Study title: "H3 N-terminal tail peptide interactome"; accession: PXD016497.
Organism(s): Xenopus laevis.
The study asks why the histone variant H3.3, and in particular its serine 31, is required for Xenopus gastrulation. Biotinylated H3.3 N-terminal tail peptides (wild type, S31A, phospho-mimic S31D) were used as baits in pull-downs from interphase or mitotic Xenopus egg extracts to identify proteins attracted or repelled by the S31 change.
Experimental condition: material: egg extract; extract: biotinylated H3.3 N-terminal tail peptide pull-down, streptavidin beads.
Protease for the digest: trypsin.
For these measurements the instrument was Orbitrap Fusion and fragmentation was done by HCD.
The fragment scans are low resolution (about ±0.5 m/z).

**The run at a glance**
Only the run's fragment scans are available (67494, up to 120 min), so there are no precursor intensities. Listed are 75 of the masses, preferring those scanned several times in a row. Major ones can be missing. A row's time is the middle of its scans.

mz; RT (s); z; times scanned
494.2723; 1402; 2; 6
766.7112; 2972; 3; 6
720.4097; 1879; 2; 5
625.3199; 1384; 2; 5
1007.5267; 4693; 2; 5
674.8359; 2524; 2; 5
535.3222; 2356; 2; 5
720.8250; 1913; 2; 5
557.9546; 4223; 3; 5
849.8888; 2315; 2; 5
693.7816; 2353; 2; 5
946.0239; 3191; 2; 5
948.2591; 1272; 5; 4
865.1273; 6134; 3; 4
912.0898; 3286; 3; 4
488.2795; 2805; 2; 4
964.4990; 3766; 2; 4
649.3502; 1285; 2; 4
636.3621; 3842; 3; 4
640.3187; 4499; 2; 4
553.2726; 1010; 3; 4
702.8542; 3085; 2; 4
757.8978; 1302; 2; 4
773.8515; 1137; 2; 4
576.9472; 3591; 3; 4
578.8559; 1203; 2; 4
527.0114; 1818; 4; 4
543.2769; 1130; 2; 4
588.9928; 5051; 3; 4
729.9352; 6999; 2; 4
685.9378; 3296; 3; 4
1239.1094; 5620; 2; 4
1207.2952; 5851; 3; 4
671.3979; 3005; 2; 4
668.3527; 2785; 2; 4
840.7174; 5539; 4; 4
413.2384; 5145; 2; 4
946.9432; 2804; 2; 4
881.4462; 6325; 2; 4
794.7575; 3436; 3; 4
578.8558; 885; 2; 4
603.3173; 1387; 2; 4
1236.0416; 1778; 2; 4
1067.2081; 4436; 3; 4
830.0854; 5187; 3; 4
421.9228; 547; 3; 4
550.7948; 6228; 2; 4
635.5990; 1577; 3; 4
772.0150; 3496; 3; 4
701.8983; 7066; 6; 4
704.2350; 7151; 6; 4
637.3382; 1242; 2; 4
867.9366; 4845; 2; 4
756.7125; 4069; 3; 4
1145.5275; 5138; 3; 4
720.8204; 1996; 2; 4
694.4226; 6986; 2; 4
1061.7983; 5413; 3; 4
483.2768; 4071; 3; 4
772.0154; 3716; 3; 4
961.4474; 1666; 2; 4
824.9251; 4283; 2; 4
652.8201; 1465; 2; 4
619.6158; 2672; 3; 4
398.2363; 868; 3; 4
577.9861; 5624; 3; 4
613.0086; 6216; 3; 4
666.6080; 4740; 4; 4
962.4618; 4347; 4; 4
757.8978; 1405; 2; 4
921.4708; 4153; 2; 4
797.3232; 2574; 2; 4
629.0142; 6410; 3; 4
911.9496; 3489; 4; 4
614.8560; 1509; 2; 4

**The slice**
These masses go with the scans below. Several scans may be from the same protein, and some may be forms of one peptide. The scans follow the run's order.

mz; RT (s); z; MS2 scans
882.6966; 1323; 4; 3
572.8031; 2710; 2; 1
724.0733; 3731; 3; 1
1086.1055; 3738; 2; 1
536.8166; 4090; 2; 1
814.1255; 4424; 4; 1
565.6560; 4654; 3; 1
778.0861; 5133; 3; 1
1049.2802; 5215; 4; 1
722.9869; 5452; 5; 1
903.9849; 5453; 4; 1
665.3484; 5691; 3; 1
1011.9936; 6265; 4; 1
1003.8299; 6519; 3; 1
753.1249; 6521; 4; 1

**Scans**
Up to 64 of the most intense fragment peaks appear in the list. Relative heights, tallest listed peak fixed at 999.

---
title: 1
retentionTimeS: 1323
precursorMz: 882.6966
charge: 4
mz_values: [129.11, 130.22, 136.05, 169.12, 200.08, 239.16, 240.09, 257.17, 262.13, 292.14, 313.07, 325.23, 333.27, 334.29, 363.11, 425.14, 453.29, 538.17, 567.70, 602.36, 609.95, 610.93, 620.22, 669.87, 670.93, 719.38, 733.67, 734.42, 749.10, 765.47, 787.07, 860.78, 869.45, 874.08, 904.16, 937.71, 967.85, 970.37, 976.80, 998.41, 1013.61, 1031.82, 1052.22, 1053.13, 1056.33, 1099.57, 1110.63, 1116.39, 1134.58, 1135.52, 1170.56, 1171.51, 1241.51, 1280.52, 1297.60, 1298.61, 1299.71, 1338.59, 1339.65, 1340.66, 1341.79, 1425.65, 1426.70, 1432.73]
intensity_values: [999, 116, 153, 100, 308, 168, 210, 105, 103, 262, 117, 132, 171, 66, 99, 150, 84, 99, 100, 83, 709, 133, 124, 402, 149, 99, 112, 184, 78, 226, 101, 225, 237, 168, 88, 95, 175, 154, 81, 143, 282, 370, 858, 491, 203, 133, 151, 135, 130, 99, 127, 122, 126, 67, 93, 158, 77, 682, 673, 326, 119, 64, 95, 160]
Peptide call: not identified

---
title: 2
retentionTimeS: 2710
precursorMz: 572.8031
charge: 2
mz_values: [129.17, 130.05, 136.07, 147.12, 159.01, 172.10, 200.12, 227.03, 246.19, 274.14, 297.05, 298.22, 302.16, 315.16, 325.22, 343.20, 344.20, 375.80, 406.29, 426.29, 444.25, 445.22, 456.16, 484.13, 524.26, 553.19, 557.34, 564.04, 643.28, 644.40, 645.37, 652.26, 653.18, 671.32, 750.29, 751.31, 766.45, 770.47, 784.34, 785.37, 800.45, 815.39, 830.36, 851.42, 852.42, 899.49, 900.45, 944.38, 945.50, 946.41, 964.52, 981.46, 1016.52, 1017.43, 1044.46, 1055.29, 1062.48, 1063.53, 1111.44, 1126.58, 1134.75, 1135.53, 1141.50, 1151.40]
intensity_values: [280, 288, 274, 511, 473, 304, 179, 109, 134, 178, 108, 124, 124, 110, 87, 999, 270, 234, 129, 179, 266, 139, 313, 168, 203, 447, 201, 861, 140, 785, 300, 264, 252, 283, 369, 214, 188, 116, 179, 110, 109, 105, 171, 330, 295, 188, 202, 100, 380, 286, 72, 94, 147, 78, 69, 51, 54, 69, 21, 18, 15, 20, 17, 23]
Peptide call: QADWSLTPVK
Certainty: 0.99
Runners-up: none
Ions assigned: 129.17: y1-18, 130.05: y1-17, 147.12: y1, 159.01: imm. W, 172.10: a2, 200.12: b2, 246.19: y2, 297.05: b3-18, 298.22: b3-17, 315.16: b3, 325.22: y3-18, 343.20: y3, 426.29: y4-18, 444.25: y4, 484.13: b4-17, 557.34: y5, 564.04: p-18^2, 644.40: y6, 645.37: y6 iso1, 784.34: b7-18, 830.36: y7, 899.49: b8, 945.50: y8, 946.41: y8 iso1, 981.46: b9-17, 1016.52: y9, 1017.43: y9 iso1

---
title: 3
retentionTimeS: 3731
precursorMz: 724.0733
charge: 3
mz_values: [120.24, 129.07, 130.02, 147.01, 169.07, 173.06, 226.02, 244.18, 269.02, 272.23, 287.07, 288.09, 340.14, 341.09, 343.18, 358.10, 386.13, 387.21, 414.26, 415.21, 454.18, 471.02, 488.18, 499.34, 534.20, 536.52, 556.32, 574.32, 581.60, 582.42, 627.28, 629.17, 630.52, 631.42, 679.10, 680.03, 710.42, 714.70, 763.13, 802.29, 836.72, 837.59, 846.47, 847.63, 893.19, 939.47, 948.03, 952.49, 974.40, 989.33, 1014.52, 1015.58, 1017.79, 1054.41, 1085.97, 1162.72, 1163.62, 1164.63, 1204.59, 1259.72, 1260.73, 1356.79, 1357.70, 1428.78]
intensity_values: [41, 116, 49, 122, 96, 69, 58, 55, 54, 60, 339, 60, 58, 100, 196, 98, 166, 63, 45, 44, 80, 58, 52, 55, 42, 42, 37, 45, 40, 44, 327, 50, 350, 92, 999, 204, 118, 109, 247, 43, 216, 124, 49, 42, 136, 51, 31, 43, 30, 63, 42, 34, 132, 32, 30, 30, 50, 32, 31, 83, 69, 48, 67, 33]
Peptide call: DGNVIFPAPPPNKIPQAAPVK
Certainty: 0.99
Runners-up: none
Ions assigned: 129.07: y1-18, 147.01: y1, 173.06: b2, 269.02: b3-18, 287.07: b3, 343.18: y3, 358.10: a4, 386.13: b4, 414.26: y4, 499.34: b5, 630.52: y12^2, 679.10: y13^2, 710.42: y7, 714.70: y14^2, 763.13: y15^2, 836.72: y16^2, 893.19: y17^2, 1162.72: y11, 1259.72: y12, 1260.73: y12 iso1, 1356.79: y13

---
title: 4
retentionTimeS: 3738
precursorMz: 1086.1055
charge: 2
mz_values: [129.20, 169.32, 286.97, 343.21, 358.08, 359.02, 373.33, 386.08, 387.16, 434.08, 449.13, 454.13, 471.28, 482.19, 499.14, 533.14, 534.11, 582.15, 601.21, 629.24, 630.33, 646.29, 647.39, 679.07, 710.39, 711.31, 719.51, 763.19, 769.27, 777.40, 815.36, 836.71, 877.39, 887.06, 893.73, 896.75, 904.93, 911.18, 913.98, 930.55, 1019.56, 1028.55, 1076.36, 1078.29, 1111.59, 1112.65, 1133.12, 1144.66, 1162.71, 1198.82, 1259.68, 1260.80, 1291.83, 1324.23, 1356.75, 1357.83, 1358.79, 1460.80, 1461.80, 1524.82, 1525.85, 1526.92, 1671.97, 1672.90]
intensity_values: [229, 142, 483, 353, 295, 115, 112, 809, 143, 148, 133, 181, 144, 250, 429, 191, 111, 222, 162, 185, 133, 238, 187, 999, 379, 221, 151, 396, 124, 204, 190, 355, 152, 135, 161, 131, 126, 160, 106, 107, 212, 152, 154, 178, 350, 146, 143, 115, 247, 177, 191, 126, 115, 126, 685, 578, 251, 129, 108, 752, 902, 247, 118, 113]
Peptide call: DGNVIFPAPPPNKIPQAAPVK selected as M+1
Certainty: 0.99
Runners-up: none
Ions assigned: 286.97: b3, 343.21: y3, 358.08: a4, 386.08: b4, 387.16: b4 iso1, 471.28: a5, 482.19: b5-17, 499.14: b5, 629.24: b6-17, 646.29: b6, 679.07: y13^2, 710.39: y7, 711.31: y7 iso1, 763.19: y15^2, 836.71: y16^2, 1028.55: y20^2, 1076.36: p-18^2, 1144.66: y11-18, 1162.71: y11, 1259.68: y12, 1260.80: y12 iso1, 1356.75: y13, 1357.83: y13 iso1, 1460.80: b14, 1461.80: b14 iso1, 1524.82: y15, 1671.97: y16, 1672.90: y16 iso1

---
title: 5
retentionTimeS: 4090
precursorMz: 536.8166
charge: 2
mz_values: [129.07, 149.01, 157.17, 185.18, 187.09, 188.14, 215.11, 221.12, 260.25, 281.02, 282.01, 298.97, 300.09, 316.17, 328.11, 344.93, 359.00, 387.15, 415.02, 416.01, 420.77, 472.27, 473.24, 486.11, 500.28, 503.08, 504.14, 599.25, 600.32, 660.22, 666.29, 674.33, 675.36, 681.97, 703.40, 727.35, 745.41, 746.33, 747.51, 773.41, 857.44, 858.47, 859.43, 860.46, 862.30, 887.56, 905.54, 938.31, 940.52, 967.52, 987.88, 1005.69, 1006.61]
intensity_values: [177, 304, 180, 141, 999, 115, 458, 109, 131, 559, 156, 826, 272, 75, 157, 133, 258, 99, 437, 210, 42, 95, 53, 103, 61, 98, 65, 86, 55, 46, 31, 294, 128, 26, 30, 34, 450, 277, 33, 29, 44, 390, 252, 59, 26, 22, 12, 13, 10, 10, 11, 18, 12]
Peptide call: DVLASDLVLK
Certainty: 0.95
Runners-up: none
Ions assigned: 129.07: y1-18, 187.09: a2, 215.11: b2, 260.25: y2, 328.11: b3, 420.77: y8-18^2, 472.27: y4, 486.11: b5, 674.33: y6, 675.36: y6 iso1, 727.35: y7-18, 745.41: y7, 746.33: y7 iso1, 858.47: y8, 859.43: y8 iso1, 940.52: y9-17

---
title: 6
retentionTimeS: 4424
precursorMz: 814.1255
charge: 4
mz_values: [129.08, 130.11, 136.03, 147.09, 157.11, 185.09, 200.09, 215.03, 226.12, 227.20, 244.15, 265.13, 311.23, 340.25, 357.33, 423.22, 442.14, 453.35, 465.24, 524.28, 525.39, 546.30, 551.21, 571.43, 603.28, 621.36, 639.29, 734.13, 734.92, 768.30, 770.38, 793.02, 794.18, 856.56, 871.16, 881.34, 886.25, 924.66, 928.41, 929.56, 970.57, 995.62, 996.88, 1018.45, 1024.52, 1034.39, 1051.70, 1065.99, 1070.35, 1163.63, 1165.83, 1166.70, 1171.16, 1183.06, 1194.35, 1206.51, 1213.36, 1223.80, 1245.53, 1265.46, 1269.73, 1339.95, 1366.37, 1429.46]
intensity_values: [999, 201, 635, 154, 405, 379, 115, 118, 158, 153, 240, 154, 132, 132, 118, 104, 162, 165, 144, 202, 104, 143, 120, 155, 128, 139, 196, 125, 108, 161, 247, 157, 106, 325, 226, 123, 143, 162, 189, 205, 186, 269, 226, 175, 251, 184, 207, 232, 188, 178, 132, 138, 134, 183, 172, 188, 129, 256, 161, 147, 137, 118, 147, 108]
Peptide call: AISPDKDNFYYDIKDDFDYGTMDHVIR
Certainty: 0.99
Runners-up: none
Ions assigned: 136.03: imm. Y, 157.11: a2 or y1-18, 185.09: b2, 244.15: a3, 524.28: y4, 546.30: y9^2, 571.43: y14^3, 639.29: y5, 770.38: y6, 856.56: y14^2, 881.34: y21^3, 928.41: y8, 970.57: y16^2, 1024.52: b17^2, 1163.63: b19^2, 1183.06: b20-18^2, 1206.51: y10, 1429.46: b12

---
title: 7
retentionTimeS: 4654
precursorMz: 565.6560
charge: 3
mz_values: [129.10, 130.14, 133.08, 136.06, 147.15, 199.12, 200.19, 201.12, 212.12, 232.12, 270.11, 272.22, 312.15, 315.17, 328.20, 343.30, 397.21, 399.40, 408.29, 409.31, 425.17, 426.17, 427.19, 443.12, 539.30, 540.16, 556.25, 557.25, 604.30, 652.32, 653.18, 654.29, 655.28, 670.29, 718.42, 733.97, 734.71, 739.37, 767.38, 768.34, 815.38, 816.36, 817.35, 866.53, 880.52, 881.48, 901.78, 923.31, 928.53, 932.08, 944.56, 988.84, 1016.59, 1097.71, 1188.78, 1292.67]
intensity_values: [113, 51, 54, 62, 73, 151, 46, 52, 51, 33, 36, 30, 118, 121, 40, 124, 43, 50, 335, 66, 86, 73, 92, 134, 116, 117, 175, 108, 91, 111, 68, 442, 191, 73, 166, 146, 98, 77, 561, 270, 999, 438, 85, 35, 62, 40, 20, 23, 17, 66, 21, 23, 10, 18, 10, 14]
Peptide call: KVDPVDLLPNCQLLK
Certainty: 0.99
Runners-up: none
Ions assigned: 129.10: y1-18, 147.15: y1, 270.11: b5^2, 315.17: a3, 343.30: b3, 408.29: y7^2, 539.30: b5, 604.30: y5, 654.29: b6, 655.28: b6 iso1, 718.42: y6 or b13^2, 734.71: y13^2, 767.38: b7, 768.34: b7 iso1, 815.38: y7, 816.36: y7 iso1, 880.52: b8, 881.48: b8 iso1, 928.53: y8

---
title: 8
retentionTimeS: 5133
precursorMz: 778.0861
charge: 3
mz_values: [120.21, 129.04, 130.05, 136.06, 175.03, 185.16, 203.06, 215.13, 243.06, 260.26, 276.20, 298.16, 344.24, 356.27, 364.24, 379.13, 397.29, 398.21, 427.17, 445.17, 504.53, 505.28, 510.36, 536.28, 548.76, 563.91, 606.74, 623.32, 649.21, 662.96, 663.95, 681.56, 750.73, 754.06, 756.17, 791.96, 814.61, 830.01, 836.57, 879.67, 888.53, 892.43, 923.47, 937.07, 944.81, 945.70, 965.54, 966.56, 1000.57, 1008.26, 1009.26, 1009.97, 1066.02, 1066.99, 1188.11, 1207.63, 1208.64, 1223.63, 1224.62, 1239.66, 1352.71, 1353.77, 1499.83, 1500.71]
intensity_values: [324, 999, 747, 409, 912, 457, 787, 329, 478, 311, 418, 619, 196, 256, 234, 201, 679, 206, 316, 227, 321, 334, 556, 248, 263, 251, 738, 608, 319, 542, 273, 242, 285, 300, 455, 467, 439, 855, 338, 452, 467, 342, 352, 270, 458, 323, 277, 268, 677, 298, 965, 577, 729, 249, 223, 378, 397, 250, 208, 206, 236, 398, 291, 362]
Peptide call: TTIELFKFEEEENVLLHLK
Certainty: 0.99
Runners-up: none
Ions assigned: 120.21: imm. F, 129.04: y1-18, 175.03: a2, 203.06: b2, 260.26: y2, 298.16: b3-18, 379.13: y3-18, 397.29: y3, 398.21: y3 iso1, 427.17: b4-18, 445.17: b4, 510.36: y4, 623.32: y5, 750.73: y12^2, 814.61: y13^2, 836.57: y7, 944.81: y15^2, 965.54: y8, 1009.26: y16^2, 1066.02: y17^2, 1223.63: y10, 1224.62: y10 iso1, 1352.71: y11, 1499.83: y12

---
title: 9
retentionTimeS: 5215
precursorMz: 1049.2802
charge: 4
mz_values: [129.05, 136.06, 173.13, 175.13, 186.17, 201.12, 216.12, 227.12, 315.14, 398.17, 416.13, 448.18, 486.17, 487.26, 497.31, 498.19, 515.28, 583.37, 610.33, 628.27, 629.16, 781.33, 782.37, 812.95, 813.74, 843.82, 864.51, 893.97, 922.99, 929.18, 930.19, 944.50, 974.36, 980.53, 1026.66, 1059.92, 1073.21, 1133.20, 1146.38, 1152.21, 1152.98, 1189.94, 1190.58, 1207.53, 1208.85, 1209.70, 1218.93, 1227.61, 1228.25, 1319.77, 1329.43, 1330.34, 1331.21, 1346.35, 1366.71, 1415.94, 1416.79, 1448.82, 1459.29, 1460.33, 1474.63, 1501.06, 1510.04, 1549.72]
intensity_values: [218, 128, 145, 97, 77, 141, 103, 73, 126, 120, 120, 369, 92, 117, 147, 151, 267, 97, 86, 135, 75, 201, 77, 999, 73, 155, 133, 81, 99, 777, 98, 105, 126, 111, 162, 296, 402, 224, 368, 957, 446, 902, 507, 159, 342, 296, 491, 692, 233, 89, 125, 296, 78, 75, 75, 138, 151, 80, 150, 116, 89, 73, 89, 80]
Peptide call: SLTNVILGGYGTTSTAGGKPMEITGTHTEINLDNAVEYIR
Certainty: 0.98
Runners-up: none
Ions assigned: 136.06: imm. Y, 173.13: a2, 175.13: y1, 201.12: b2, 398.17: b4-18, 416.13: b4, 487.26: a5, 497.31: b5-18, 498.19: b5-17, 515.28: b5, 610.33: b6-18, 628.27: b6, 781.33: b8-17, 782.37: b8-17 iso1, 864.51: y7, 922.99: y16^2, 944.50: y26^3, 1133.20: y32^3, 1152.21: y33^3, 1189.94: y34^3, 1208.85: y21^2, 1227.61: y35^3, 1319.77: y11, 1415.94: y26^2, 1448.82: y12, 1459.29: y27^2, 1510.04: y28^2, 1549.72: y13

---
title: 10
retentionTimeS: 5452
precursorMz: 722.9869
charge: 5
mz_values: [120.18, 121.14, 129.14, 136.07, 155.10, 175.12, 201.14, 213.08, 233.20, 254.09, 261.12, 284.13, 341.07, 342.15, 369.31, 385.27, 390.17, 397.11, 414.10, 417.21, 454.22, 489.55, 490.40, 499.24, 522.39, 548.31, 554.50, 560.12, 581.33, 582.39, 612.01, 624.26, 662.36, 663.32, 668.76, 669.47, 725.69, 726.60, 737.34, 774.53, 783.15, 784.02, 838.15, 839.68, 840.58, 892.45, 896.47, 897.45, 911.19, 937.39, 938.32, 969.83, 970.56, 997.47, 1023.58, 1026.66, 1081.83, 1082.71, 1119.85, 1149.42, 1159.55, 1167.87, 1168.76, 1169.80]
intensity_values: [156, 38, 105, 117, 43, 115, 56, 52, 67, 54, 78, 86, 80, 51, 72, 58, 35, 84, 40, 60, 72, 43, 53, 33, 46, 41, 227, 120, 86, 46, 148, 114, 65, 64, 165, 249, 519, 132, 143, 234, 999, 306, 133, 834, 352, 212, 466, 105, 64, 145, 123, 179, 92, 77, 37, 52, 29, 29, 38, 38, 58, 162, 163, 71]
Peptide call: YPGVMNFQPDKPGEIFLLDLNDEKLRPVPLR
Certainty: 0.99
Runners-up: none
Ions assigned: 120.18: imm. F, 136.07: imm. Y, 175.12: y1, 233.20: a2, 261.12: b2, 369.31: y6^2, 385.27: y3, 417.21: b4, 548.31: b5, 554.50: y9^2, 581.33: y5, 612.01: y10^2, 662.36: b6, 725.69: y12^2, 737.34: y6, 783.15: y13^2, 839.68: y14^2, 892.45: y23^3, 896.47: y15^2, 911.19: b16^2, 937.39: b8, 969.83: y16^2, 1149.42: b10, 1167.87: y20^2

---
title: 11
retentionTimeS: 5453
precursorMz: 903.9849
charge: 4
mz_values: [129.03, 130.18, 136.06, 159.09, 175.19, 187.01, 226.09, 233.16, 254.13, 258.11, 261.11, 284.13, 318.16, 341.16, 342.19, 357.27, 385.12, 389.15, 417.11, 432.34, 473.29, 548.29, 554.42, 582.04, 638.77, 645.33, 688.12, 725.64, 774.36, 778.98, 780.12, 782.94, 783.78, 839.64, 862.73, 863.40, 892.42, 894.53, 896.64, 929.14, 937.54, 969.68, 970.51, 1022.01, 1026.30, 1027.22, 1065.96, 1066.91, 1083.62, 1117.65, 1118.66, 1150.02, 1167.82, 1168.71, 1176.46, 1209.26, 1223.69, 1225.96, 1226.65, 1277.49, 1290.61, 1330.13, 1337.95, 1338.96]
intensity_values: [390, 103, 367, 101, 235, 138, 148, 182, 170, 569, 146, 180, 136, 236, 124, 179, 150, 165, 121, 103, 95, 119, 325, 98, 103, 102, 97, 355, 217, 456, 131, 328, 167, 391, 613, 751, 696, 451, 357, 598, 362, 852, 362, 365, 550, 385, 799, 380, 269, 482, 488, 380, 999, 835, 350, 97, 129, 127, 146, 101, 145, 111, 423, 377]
Peptide call: YPGVMNFQPDKPGEIFLLDLNDEKLRPVPLR selected as M+2
Certainty: 0.98
Runners-up: none
Ions assigned: 136.06: imm. Y, 175.19: y1, 233.16: a2, 261.11: b2, 318.16: b3, 385.12: y3, 389.15: a4, 417.11: b4, 548.29: b5, 554.42: y9^2, 645.33: b6-17, 688.12: b12^2, 725.64: y12^2, 778.98: y20^3, 782.94: y13^2, 839.64: y14^2, 892.42: y23^3, 937.54: b8, 969.68: y16^2, 1022.01: y26^3, 1026.30: y17^2, 1065.96: y27^3, 1117.65: y29^3, 1150.02: y30^3, 1167.82: y20^2, 1277.49: b11, 1337.95: y23^2

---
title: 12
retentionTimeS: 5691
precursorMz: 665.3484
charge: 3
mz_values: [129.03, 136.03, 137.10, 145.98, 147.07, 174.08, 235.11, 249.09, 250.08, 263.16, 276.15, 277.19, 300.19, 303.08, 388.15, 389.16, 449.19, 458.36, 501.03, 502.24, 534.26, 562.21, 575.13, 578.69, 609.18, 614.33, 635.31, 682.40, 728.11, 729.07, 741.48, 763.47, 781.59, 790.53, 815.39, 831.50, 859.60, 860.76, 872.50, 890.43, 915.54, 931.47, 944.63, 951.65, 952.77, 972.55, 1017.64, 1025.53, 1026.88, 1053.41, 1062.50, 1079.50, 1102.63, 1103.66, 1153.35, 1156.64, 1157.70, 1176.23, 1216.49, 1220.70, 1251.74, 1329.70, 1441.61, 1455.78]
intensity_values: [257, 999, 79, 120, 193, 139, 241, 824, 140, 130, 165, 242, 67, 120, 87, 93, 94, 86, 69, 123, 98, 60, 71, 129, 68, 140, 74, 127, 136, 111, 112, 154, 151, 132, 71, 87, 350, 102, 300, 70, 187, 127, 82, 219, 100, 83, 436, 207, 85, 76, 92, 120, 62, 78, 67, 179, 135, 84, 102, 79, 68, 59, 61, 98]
Peptide call: YIYVADIMGHTIDILEK
Certainty: 0.50
Runners-up: YIYVADIMGHTIDLLEK - 0.50
These differ only by I and L, which have the same mass.
Ions assigned for the leading candidate: 129.03: y1-18, 136.03: imm. Y, 147.07: y1, 249.09: a2, 276.15: y2, 277.19: b2, 389.16: y3, 502.24: y4, 578.69: y10^2, 635.31: y11^2, 831.50: y7, 859.60: y15^2, 915.54: b16-18^2, 1025.53: y9, 1156.64: y10, 1157.70: y10 iso1, 1251.74: y11-18, 1455.78: y13

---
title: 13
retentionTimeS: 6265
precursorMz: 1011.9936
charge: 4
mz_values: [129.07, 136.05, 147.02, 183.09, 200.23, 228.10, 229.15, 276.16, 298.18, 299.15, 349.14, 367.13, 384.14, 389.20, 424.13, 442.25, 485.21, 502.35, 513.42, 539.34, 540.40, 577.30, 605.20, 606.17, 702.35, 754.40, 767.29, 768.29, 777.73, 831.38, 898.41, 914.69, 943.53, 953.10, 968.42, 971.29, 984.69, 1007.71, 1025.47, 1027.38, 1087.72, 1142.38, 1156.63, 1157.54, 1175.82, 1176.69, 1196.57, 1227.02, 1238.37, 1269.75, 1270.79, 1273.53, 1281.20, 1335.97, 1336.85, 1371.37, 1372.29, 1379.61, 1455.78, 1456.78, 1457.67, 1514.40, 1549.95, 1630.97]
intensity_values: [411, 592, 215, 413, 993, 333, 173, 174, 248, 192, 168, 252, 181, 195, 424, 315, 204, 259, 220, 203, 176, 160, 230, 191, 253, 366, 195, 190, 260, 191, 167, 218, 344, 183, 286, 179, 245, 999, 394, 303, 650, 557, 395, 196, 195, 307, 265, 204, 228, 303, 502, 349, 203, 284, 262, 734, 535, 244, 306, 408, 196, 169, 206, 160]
Peptide call: QVSSGYYYANGIAMSTDNKYIYVADIMGHTIDILEK selected as M+1
Certainty: 0.30
Runners-up: QVSSGYYYANGIAMSTDNKYIYVADIMGHTIDLLEK selected as M+1 - 0.30; QVSSGYYYANGIAMSTDN[Deamidated]KYIYVADIMGHTIDILEK - 0.20
Ions assigned for the leading candidate: 129.07: y1-18, 136.05: imm. Y, 147.02: y1, 200.23: a2, 228.10: b2, 276.16: y2, 298.18: b3-17, 384.14: b4-18, 389.20: y3, 485.21: y4-17 or y8^2, 502.35: y4, 513.42: y9^2, 605.20: b6-17, 767.29: b7-18, 831.38: y7, 914.69: y24^3, 953.10: b18-18^2, 968.42: y8, 971.29: y26^3, 1025.47: y9, 1156.63: y10, 1157.54: y10 iso1, 1227.02: y21^2, 1269.75: y11, 1335.97: y23^2, 1371.37: y24^2, 1379.61: b25-17^2 or b25-18^2, 1455.78: y13

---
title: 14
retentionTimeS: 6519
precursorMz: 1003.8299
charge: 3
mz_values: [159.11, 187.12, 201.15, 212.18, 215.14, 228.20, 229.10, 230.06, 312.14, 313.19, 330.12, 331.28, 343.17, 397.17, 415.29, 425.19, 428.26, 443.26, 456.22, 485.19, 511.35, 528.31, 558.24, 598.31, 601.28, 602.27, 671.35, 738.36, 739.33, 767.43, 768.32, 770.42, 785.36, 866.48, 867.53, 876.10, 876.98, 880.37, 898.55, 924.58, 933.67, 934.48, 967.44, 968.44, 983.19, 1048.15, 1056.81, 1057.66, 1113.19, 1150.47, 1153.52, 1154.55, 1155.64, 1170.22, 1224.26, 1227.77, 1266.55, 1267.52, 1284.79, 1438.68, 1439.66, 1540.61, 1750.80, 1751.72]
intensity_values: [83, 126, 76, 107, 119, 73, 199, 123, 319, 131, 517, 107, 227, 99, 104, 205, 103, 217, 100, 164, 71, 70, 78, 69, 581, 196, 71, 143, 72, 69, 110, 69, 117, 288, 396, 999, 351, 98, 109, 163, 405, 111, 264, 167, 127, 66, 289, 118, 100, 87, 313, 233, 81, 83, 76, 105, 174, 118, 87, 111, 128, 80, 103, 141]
Peptide call: LDTLLDNLFVDPNTGDIWTGAHPNGWK
Certainty: 0.50
Runners-up: LDTLLDNLFVDPNTGDLWTGAHPNGWK - 0.50
These differ only by I and L, which have the same mass.
Ions assigned for the leading candidate: 159.11: imm. W, 201.15: a2, 229.10: b2, 312.14: b3-18, 330.12: b3, 425.19: b4-18, 443.26: b4, 528.31: a5, 601.28: y5, 602.27: y5 iso1, 671.35: b6, 738.36: y6, 739.33: y6 iso1, 767.43: b7-18, 768.32: b7-17, 770.42: y14^2, 785.36: b7, 866.48: y8, 876.10: y16^2, 880.37: b8-18, 898.55: b8, 924.58: y17-18^2, 933.67: y17^2, 967.44: y9, 968.44: y9 iso1, 983.19: y18^2, 1056.81: y19^2, 1113.19: y20^2, 1153.52: y10, 1154.55: y10 iso1, 1170.22: y21^2, 1227.77: y22^2, 1266.55: y11, 1267.52: y11 iso1, 1438.68: y13, 1439.66: y26-18^2, 1750.80: y16

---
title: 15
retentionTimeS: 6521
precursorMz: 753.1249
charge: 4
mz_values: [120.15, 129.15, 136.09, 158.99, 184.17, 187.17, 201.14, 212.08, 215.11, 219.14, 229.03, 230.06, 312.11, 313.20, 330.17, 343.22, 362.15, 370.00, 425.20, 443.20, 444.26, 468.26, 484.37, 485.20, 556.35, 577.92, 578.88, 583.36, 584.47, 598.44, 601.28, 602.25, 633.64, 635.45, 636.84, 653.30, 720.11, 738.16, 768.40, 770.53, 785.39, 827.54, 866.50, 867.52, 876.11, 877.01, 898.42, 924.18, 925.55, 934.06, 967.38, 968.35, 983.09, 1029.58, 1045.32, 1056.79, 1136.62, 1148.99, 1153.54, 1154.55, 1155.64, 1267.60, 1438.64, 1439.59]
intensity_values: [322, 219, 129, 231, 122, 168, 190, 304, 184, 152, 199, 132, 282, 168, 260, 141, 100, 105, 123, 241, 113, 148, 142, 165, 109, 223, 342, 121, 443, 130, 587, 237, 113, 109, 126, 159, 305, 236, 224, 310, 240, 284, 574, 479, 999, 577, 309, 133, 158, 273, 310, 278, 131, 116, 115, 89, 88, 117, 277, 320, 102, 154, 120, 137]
Peptide call: LDTLLDNLFVDPNTGDIWTGAHPNGWK
Certainty: 0.50
Runners-up: LDTLLDNLFVDPNTGDLWTGAHPNGWK - 0.50
These differ only by I and L, which have the same mass.
Ions assigned for the leading candidate: 120.15: imm. F, 129.15: y1-18, 158.99: imm. W, 201.14: a2, 229.03: b2, 312.11: b3-18, 330.17: b3, 425.20: b4-18, 443.20: b4, 484.37: y9^2, 556.35: b5, 583.36: y5-18, 584.47: y16^3, 601.28: y5, 602.25: y5 iso1, 653.30: b6-18, 720.11: y13^2, 768.40: b7-17, 770.53: y14^2, 785.39: b7, 827.54: y15^2, 866.50: y8, 876.11: y16^2, 898.42: b8, 967.38: y9, 983.09: y18^2, 1056.79: y19^2, 1136.62: b21^2, 1153.54: y10, 1438.64: y13

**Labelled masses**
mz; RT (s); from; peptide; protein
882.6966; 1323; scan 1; unlabelled; -
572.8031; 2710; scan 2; QADWSLTPVK; pon2.L
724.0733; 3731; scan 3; DGNVIFPAPPPNKIPQAAPVK; nnt.L
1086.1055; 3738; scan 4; DGNVIFPAPPPNKIPQAAPVK selected as M+1; nnt.L
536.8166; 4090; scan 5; DVLASDLVLK; nnt.L
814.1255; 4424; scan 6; AISPDKDNFYYDIKDDFDYGTMDHVIR; nnt.L
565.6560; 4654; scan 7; KVDPVDLLPNCQLLK; pon2.L
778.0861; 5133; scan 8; TTIELFKFEEEENVLLHLK; pon2.L
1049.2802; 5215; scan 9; SLTNVILGGYGTTSTAGGKPMEITGTHTEINLDNAVEYIR; nnt.L
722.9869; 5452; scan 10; YPGVMNFQPDKPGEIFLLDLNDEKLRPVPLR; pon2.L
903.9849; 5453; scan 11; YPGVMNFQPDKPGEIFLLDLNDEKLRPVPLR selected as M+2; pon2.L
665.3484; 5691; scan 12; YIYVADIMGHTIDILEK (I or L uncertain); pon2.L
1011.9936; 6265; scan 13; QVSSGYYYANGIAMSTDNKYIYVADIMGHTIDILEK selected as M+1 (I or L uncertain); pon2.L
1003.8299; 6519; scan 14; LDTLLDNLFVDPNTGDIWTGAHPNGWK (I or L uncertain); pon2.L
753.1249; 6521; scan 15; LDTLLDNLFVDPNTGDIWTGAHPNGWK (I or L uncertain); pon2.L

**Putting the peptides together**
- Scans 2, 7, 8, 10, 11, 12, 13, 14 and 15: 7 peptides of Paraoxonase (pon2.L, Q7ZTN3). These scans cover residues 33-47, 72-102, 140-158, 216-261 and 265-291 of its 357 residues.
- Scans 3, 4, 5, 6 and 9: 4 peptides of NAD(P) transhydrogenase, mitochondrial (nnt.L, Q66J07). These scans cover residues 118-127, 398-424, 431-451 and 883-922 of its 1086 residues.